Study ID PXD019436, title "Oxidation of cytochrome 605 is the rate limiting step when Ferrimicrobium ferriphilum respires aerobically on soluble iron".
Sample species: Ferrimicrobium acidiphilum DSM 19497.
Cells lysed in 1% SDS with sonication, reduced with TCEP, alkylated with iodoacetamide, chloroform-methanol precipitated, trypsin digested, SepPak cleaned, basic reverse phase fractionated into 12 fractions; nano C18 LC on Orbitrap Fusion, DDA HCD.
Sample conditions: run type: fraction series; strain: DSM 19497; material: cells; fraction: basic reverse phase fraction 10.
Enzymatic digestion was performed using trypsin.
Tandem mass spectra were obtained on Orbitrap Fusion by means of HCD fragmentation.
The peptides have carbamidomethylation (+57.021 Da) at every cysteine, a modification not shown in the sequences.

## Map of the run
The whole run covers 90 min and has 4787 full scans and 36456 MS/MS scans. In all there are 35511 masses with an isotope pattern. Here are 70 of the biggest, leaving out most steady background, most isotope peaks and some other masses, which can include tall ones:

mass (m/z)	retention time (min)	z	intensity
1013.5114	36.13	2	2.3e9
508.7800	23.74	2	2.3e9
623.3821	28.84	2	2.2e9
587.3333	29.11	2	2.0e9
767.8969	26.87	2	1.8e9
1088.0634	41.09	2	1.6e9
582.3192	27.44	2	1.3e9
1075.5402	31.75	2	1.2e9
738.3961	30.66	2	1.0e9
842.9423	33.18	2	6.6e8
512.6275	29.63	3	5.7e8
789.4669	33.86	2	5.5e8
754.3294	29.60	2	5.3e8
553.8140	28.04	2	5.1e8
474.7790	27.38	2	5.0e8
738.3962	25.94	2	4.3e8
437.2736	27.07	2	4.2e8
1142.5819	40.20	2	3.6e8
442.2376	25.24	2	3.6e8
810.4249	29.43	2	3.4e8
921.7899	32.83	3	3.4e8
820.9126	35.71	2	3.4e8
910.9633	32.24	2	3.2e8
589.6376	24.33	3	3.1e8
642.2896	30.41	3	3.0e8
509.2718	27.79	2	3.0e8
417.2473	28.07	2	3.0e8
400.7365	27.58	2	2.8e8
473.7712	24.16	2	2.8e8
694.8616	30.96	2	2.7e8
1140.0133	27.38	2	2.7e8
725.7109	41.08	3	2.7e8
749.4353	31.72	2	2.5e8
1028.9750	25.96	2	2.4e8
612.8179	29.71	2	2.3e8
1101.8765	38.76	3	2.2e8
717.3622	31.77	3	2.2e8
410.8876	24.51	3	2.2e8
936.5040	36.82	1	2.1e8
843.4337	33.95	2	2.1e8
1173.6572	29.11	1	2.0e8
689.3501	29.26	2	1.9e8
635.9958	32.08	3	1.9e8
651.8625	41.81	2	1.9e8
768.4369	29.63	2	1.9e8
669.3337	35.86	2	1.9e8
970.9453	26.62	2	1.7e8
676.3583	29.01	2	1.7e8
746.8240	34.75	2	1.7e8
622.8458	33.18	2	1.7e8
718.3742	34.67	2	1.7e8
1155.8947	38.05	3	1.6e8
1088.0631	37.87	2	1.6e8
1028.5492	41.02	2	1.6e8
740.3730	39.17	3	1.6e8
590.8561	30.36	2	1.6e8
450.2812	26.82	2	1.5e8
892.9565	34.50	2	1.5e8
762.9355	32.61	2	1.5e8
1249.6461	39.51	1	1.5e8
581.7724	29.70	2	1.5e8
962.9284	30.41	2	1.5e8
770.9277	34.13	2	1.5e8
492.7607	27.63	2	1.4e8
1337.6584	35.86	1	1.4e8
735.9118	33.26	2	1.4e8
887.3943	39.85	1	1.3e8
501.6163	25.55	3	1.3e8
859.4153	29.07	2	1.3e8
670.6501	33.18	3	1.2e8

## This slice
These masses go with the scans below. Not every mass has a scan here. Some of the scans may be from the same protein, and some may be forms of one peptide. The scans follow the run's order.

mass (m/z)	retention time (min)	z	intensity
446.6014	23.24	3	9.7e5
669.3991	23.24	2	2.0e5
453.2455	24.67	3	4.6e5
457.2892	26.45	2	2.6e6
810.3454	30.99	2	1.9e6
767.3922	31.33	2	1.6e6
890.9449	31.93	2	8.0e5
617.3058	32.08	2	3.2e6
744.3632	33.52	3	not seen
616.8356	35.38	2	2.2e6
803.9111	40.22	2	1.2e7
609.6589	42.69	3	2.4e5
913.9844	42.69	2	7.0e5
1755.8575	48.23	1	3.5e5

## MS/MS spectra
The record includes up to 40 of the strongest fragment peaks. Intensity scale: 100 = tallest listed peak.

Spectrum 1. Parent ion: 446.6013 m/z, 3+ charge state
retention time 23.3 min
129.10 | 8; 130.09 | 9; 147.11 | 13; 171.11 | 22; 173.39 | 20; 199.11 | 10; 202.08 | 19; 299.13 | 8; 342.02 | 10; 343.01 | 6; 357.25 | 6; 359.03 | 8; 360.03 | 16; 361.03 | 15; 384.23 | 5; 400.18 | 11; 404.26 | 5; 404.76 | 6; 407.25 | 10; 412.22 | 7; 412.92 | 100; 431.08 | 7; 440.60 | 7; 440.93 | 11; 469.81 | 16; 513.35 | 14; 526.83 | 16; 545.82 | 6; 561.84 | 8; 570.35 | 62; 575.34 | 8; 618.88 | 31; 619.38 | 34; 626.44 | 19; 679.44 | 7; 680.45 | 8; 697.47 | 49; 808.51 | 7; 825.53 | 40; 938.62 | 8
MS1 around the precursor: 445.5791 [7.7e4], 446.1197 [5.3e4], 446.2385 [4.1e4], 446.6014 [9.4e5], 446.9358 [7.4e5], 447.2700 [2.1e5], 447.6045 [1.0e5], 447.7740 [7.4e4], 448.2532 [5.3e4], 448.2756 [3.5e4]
Peaks accounted for: 147.11 [y1] | 357.25 [y3] | 513.35 [y4] | 626.44 [y5] | 697.47 [y6] | 825.53 [y7] | 938.62 [y8] | 469.81 [y8(2+)] | 526.83 [y9(2+)] | 570.35 [y10(2+)] | 618.88 [y11(2+)] | 412.92 [y11(3+)] | 199.11 [b2] | 400.18 [b4] | 129.10 [y1-H2O] | 130.09 [y1-NH3] | 680.45 [y6-NH3] | 808.51 [y7-NH3] | 404.76 [y7-NH3(2+)] | 561.84 [y10-NH3(2+)] | 171.11 [a2] | 440.60 [parent-H2O(3+)] | 202.08 [internal-SN] | 299.13 [internal-PSN] | 412.22 [internal-PSNI] | 440.93 [parent-H2O(3+) isotope] | 619.38 [y11(2+) isotope]
Top candidate: TPSNIQAIRPLK
Certainty: secure, 99%

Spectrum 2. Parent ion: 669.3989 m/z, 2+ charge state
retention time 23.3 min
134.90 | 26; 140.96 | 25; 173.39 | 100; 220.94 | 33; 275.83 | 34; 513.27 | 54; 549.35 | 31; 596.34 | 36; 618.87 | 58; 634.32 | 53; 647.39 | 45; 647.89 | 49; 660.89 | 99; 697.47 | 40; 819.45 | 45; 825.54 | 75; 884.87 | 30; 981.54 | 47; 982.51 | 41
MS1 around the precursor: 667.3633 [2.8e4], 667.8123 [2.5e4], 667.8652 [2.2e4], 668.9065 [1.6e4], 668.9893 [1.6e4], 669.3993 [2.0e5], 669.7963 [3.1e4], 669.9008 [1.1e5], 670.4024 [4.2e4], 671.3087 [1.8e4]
The same neutral mass as scan 1, at another charge and at about the same time. Shared peaks include that scan's y6, y7 and y11(2+).
Peaks accounted for: 697.47 [y6] | 825.54 [y7] | 618.87 [y11(2+)] | 513.27 [b5] | 981.54 [b9] | 596.34 [b11(2+)] | 660.89 [parent-NH3(2+)]
Top candidate: TPSNIQAIRPLK
Certainty: probable, 90%

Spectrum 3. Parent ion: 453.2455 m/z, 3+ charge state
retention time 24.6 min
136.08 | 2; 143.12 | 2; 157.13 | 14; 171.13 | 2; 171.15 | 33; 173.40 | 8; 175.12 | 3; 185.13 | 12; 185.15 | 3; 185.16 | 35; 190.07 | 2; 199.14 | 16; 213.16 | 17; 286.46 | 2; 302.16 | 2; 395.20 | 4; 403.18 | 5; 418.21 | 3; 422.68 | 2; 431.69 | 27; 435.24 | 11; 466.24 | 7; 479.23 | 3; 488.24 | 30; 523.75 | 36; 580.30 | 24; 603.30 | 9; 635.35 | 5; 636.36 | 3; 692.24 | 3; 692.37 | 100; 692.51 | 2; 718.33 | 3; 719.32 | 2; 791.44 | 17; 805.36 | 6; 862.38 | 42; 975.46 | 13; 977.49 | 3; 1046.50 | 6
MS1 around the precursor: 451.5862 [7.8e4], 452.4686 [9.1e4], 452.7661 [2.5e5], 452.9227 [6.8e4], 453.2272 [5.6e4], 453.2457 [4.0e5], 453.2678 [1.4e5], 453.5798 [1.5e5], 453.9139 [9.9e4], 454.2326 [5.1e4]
Peaks accounted for: 175.12 [y1] | 395.20 [y3] | 466.24 [y4] | 603.30 [y5] | 302.16 [y5(2+)] | 718.33 [y6] | 805.36 [y7] | 403.18 [y7(2+)] | 862.38 [y8] | 431.69 [y8(2+)] | 975.46 [y9] | 488.24 [y9(2+)] | 1046.50 [y10] | 523.75 [y10(2+)] | 580.30 [y11(2+)] | 199.14 [b2] | 479.23 [y9-H2O(2+)] | 171.15 [a2] | 157.13 [internal-IA-CO] | 185.13 [internal-IA] | 185.16 [internal-VI-CO] | 213.16 [internal-VI] | 136.08 [immonium Y]
Top candidate: VVIAIGSDHAGYR
Certainty: secure, 99%

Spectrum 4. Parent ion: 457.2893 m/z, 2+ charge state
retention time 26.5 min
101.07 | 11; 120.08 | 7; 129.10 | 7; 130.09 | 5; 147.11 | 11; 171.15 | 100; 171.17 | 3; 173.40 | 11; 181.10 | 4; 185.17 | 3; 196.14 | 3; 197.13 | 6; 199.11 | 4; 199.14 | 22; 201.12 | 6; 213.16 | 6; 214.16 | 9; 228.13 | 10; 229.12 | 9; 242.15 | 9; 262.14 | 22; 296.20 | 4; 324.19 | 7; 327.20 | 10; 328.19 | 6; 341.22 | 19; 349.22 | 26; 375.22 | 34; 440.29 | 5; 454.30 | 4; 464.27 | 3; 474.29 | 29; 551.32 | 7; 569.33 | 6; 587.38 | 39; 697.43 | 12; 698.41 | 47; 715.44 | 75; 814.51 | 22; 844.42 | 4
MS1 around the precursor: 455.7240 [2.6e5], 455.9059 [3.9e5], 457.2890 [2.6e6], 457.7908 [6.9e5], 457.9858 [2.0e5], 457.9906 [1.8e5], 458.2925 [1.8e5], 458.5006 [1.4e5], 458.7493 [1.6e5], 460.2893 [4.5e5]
Peaks accounted for: 147.11 [y1] | 262.14 [y2] | 375.22 [y3] | 474.29 [y4] | 587.38 [y5] | 715.44 [y6] | 814.51 [y7] | 199.14 [b2] | 327.20 [b3] | 440.29 [b4] | 129.10 [y1-H2O] | 130.09 [y1-NH3] | 697.43 [y6-H2O] | 698.41 [y6-NH3] | 349.22 [y6-H2O(2+)] | 171.15 [a2] | 185.17 [internal-IV-CO] | 201.12 [internal-LD-CO] | 213.16 [internal-IV] | 214.16 [internal-QI-CO] | 228.13 [internal-VQ] | 229.12 [internal-LD] | 242.15 [internal-QI] | 328.19 [internal-VLD] | 341.22 [internal-VQI] | 454.30 [internal-QIVL] | 101.07 [immonium Q]
Top candidate: VVQIVLDK
Certainty: secure, 99%

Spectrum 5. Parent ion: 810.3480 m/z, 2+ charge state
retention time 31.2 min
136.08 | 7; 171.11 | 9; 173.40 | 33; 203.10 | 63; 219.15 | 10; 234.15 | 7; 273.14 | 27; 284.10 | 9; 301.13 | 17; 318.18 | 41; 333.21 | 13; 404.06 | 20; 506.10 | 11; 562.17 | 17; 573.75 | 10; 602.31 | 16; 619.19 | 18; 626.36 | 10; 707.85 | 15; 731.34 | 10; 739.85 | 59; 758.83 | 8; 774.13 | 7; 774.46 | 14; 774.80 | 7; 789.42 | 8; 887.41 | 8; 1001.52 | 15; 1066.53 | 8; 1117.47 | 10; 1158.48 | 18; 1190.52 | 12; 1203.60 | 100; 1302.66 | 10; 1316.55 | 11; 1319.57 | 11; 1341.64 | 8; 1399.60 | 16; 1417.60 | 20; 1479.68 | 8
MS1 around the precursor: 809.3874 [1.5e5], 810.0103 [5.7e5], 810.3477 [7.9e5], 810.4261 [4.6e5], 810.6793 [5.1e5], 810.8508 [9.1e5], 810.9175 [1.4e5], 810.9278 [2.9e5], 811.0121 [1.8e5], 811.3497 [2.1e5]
Peaks accounted for: 203.10 [y2] | 1190.52 [y11] | 1319.57 [y12] | 301.13 [b2] | 1158.48 [b9] | 1316.55 [b11] | 1417.60 [b12] | 284.10 [b2-NH3] | 1399.60 [b12-H2O] | 273.14 [a2]
Top candidate: NWEGFCNHLSATPS
Certainty: probable, 85%

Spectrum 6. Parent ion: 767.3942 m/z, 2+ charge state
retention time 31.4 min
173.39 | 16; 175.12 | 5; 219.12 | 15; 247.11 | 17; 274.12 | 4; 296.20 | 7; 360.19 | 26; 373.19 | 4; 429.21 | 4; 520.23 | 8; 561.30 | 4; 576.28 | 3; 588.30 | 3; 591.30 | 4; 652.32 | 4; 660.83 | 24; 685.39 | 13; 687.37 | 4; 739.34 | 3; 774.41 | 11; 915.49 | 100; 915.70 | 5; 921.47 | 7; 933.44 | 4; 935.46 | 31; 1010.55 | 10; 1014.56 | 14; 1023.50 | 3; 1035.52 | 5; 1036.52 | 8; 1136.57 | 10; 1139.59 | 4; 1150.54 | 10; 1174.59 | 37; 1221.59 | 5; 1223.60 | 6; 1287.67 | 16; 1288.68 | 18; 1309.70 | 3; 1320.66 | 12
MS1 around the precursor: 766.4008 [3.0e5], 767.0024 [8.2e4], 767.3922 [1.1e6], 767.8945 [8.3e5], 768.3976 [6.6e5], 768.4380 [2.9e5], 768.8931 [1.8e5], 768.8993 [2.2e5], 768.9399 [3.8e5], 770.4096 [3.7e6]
Peaks accounted for: 175.12 [y1] | 561.30 [y5] | 915.49 [y9] | 1014.56 [y10] | 1174.59 [y11] | 1287.67 [y12] | 247.11 [b2] | 360.19 [b3] | 520.23 [b4] | 296.20 [b3-CH4SO] | 219.12 [a2] | 274.12 [internal-IC] | 373.19 [internal-VIC] | 1288.68 [y12 isotope]
Top candidate: M(ox)VICVPSGITGVER
Certainty: probable, 90%

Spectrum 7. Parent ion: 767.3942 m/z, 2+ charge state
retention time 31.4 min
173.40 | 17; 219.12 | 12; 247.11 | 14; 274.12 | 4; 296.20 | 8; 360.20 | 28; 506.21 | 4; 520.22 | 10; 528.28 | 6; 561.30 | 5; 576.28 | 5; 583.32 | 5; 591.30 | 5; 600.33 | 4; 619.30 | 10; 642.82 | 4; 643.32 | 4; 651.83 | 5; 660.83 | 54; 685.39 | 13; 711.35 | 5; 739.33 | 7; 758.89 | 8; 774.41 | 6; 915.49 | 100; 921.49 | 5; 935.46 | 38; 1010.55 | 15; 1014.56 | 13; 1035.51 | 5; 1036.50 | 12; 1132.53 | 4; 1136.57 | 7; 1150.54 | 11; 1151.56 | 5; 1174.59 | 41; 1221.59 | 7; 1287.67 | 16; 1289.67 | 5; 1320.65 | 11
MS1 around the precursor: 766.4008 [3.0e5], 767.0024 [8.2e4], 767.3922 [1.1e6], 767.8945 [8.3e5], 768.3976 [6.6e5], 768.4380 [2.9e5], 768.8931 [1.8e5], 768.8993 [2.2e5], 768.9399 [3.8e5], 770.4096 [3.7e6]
Same precursor as scan 6 and at about the same time. Recurring here: scan 6's b2, b3, b4, y5, y9, y10, y11 and y12.
Peaks accounted for: 561.30 [y5] | 915.49 [y9] | 1014.56 [y10] | 1174.59 [y11] | 1287.67 [y12] | 247.11 [b2] | 360.20 [b3] | 520.22 [b4] | 619.30 [b5] | 296.20 [b3-CH4SO] | 219.12 [a2] | 591.30 [a5] | 274.12 [internal-IC]
Top candidate: M(ox)VICVPSGITGVER
Certainty: probable, 90%

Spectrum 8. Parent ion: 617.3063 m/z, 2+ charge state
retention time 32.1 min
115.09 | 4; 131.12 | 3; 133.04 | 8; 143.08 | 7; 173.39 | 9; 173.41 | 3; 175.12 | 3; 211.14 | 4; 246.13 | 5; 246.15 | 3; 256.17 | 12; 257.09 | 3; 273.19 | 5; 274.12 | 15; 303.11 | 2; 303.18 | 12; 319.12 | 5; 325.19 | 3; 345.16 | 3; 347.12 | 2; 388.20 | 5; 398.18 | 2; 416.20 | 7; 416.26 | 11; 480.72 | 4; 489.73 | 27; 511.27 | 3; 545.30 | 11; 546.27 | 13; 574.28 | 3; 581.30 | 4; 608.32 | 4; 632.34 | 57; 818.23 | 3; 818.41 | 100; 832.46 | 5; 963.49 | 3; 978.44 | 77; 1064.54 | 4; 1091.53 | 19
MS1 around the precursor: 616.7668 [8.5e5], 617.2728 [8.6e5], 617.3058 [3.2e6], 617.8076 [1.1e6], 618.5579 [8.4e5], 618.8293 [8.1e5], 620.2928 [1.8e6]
Peaks accounted for: 175.12 [y1] | 246.15 [y2] | 303.18 [y3] | 416.26 [y4] | 545.30 [y5] | 632.34 [y6] | 818.41 [y7] | 978.44 [y8] | 489.73 [y8(2+)] | 1091.53 [y9] | 546.27 [y9(2+)] | 143.08 [b2] | 256.17 [b3] | 416.20 [b4] | 480.72 [y8-H2O(2+)] | 398.18 [b4-H2O] | 115.09 [a2] | 388.20 [a4] | 246.13 [internal-LC-CO] | 274.12 [internal-LC] | 319.12 [internal-CW-CO] | 345.16 [internal-ALC] | 347.12 [internal-CW] | 133.04 [immonium C(cam)]
Top candidate: AALCWSELGAR
Certainty: secure, 99%

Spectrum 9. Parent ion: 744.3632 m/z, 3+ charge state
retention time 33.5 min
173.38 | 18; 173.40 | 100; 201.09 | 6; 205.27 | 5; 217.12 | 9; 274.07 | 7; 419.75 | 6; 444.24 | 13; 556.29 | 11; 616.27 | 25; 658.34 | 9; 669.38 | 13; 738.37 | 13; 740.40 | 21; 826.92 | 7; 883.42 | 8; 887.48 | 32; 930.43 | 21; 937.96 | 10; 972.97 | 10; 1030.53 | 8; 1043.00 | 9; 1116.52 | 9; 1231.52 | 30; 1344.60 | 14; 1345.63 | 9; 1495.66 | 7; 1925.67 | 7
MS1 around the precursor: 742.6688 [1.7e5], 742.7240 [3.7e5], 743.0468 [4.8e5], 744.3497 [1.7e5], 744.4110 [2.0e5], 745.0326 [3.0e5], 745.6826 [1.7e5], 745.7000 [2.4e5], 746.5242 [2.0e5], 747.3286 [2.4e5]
Peaks accounted for: 556.29 [y5] | 669.38 [y6] | 740.40 [y7] | 887.48 [y8] | 444.24 [y8(2+)] | 930.43 [b8] | 1231.52 [b11] | 616.27 [b11(2+)] | 1344.60 [b12] | 1043.00 [b19(2+)] | 738.37 [parent-H2O(3+)]
Top candidate: LRPFDDADADDLFALHSNAK
Certainty: probable, 90%

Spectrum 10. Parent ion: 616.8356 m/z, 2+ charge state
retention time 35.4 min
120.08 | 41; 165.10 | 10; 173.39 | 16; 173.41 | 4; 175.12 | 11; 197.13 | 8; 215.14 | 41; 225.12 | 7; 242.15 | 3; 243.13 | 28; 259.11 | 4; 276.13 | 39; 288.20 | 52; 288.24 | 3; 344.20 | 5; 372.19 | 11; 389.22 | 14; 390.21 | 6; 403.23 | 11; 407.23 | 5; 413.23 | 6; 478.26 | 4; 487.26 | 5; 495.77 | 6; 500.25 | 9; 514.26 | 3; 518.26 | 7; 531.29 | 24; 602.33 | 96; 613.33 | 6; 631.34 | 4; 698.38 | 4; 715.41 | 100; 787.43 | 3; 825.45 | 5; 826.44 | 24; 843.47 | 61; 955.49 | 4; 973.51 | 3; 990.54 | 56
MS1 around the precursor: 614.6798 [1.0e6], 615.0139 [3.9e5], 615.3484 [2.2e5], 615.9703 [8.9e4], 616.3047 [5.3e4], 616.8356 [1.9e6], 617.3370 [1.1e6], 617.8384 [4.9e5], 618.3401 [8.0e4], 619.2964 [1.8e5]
Peaks accounted for: 175.12 [y1] | 288.20 [y2] | 403.23 [y3] | 531.29 [y4] | 602.33 [y5] | 715.41 [y6] | 843.47 [y7] | 990.54 [y8] | 495.77 [y8(2+)] | 243.13 [b2] | 518.26 [b4] | 698.38 [y6-NH3] | 825.45 [y7-H2O] | 826.44 [y7-NH3] | 413.23 [y7-H2O(2+)] | 973.51 [y8-NH3] | 487.26 [y8-NH3(2+)] | 225.12 [b2-H2O] | 372.19 [b3-H2O] | 500.25 [b4-H2O] | 613.33 [b5-H2O] | 215.14 [a2] | 242.15 [internal-QL] | 276.13 [internal-FQ] | 389.22 [internal-LFQ] | 120.08 [immonium F]
Top candidate: ELFQLAQDIR
Certainty: secure, 99%

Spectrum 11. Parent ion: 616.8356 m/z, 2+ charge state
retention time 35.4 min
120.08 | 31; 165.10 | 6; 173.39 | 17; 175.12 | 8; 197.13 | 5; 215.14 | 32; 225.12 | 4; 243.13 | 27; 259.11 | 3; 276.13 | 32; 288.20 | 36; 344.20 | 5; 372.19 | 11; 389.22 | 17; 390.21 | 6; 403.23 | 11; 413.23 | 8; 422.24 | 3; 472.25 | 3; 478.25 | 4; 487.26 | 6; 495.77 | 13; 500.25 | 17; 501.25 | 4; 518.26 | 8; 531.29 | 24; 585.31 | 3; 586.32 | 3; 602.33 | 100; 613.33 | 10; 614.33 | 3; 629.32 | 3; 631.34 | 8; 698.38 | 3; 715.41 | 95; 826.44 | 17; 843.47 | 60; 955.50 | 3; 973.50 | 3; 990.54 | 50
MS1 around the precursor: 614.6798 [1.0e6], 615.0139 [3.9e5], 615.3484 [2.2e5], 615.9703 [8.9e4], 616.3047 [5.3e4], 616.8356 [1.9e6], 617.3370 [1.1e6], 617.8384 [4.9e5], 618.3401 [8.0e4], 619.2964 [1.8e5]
Same precursor as scan 10 and at about the same time. The peaks in common include scan 10's y2, y3, y4, y5, y6, y7, y8 and y8(2+).
Peaks accounted for: 175.12 [y1] | 288.20 [y2] | 403.23 [y3] | 531.29 [y4] | 602.33 [y5] | 715.41 [y6] | 843.47 [y7] | 422.24 [y7(2+)] | 990.54 [y8] | 495.77 [y8(2+)] | 243.13 [b2] | 390.21 [b3] | 518.26 [b4] | 631.34 [b5] | 698.38 [y6-NH3] | 826.44 [y7-NH3] | 413.23 [y7-H2O(2+)] | 487.26 [y8-NH3(2+)] | 225.12 [b2-H2O] | 372.19 [b3-H2O] | 500.25 [b4-H2O] | 613.33 [b5-H2O] | 215.14 [a2] | 276.13 [internal-FQ] | 389.22 [internal-LFQ] | 120.08 [immonium F]
Top candidate: ELFQLAQDIR
Certainty: secure, 99%

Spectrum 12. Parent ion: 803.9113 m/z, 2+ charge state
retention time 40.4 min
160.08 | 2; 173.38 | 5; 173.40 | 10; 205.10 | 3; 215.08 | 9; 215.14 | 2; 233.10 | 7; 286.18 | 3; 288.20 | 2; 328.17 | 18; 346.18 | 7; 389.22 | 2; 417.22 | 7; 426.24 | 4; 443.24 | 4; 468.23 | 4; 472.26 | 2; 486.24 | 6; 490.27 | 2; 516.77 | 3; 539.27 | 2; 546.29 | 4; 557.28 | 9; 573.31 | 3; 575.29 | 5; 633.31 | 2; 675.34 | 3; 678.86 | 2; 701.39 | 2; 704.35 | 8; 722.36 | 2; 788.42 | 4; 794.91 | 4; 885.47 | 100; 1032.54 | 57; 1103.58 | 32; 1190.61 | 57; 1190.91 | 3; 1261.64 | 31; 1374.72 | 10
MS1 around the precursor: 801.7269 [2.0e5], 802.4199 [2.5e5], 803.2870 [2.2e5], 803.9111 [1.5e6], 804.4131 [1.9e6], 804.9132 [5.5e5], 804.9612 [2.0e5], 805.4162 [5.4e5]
Peaks accounted for: 288.20 [y2] | 546.29 [y4] | 675.34 [y5] | 788.42 [y6] | 885.47 [y7] | 443.24 [y7(2+)] | 1032.54 [y8] | 516.77 [y8(2+)] | 1103.58 [y9] | 1190.61 [y10] | 1261.64 [y11] | 1374.72 [y12] | 233.10 [b2] | 346.18 [b3] | 417.22 [b4] | 575.29 [b6] | 722.36 [b7] | 678.86 [y12-H2O(2+)] | 215.08 [b2-H2O] | 328.17 [b3-H2O] | 486.24 [b5-H2O] | 557.28 [b6-H2O] | 704.35 [b7-H2O] | 205.10 [a2] | 389.22 [a4] | 794.91 [parent-H2O(2+)] | 215.14 [internal-TL] | 286.18 [internal-TLA]
Top candidate: MTLASAFPLEEELR
Certainty: secure, 99%

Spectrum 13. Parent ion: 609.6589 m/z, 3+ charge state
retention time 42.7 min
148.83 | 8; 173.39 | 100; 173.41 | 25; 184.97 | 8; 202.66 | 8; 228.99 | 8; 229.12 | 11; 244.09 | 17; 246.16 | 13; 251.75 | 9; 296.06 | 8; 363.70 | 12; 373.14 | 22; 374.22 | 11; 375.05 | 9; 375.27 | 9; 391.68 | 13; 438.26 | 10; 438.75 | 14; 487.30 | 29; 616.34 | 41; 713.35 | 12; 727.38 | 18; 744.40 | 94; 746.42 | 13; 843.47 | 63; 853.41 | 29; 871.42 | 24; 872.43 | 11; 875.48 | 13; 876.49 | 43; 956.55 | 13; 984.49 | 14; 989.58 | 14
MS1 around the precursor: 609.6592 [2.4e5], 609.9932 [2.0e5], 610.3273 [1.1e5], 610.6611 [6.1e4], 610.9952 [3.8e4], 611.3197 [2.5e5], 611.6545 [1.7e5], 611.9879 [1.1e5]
Peaks accounted for: 246.16 [y2] | 374.22 [y3] | 487.30 [y4] | 616.34 [y5] | 744.40 [y6] | 843.47 [y7] | 956.55 [y8] | 244.09 [b2] | 373.14 [b3] | 713.35 [b6] | 871.42 [b8] | 984.49 [b9] | 727.38 [y6-NH3] | 363.70 [y6-H2O(2+)] | 853.41 [b8-H2O] | 229.12 [internal-EV]
Top candidate: DQEVQLSAIVQELQAR
Certainty: secure, 99%

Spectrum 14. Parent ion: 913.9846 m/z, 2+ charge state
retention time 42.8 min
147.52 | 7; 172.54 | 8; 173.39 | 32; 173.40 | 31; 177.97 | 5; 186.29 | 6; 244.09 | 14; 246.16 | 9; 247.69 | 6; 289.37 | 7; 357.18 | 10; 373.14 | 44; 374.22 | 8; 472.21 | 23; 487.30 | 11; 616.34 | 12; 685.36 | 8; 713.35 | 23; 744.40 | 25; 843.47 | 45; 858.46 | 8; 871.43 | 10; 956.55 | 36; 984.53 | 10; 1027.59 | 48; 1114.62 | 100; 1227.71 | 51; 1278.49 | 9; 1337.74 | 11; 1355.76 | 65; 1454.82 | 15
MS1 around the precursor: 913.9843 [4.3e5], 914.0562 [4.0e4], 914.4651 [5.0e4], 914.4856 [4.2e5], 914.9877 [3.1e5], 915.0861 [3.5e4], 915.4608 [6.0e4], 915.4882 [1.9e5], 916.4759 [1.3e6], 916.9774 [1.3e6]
Same neutral mass as scan 13, at another charge and at about the same time. Recurring here: that scan's b6, y2, y3, y4, y5, y6, y7 and y8.
Peaks accounted for: 246.16 [y2] | 374.22 [y3] | 487.30 [y4] | 616.34 [y5] | 744.40 [y6] | 843.47 [y7] | 956.55 [y8] | 1027.59 [y9] | 1114.62 [y10] | 1227.71 [y11] | 1355.76 [y12] | 1454.82 [y13] | 244.09 [b2] | 373.14 [b3] | 472.21 [b4] | 713.35 [b6] | 1337.74 [y12-H2O]
Top candidate: DQEVQLSAIVQELQAR
Certainty: secure, 99%

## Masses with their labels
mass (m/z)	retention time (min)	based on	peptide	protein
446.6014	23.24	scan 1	TPSNIQAIRPLK	mreB1
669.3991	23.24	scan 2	TPSNIQAIRPLK	mreB1
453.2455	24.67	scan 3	VVIAIGSDHAGYR	rpiB
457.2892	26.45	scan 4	VVQIVLDK	sigB
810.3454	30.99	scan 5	NWEGFCNHLSATPS	aroC
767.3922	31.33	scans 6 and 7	M(ox)VICVPSGITGVER	mreB1
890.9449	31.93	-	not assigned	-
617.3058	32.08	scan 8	AALCWSELGAR	rpiB
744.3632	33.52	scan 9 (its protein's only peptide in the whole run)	LRPFDDADADDLFALHSNAK	ydaF1 (rests on one peptide)
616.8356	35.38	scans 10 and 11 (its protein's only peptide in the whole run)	ELFQLAQDIR	yccS2 (rests on one peptide)
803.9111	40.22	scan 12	MTLASAFPLEEELR	mreB1
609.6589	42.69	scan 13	DQEVQLSAIVQELQAR	sigB
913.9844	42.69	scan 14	DQEVQLSAIVQELQAR	sigB
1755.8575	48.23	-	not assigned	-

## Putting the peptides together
- Scans 1, 2, 6, 7 and 12: 3 peptides of Cell shape-determining protein MreB (mreB1, A0A0D8FY42). These scans cover residues 62-73, 104-117 and 215-228 of its 343 residues.
- Scans 3 and 8: 2 peptides of Ribose-5-phosphate isomerase B (rpiB, A0A0D8FV44). These scans cover residues 6-18 and 88-98 of its 160 residues.
- Scans 4, 13 and 14: 2 peptides of RNA polymerase sigma factor SigB (sigB, A0A0D8FSN5). These scans cover residues 156-171 and 355-362 of its 426 residues.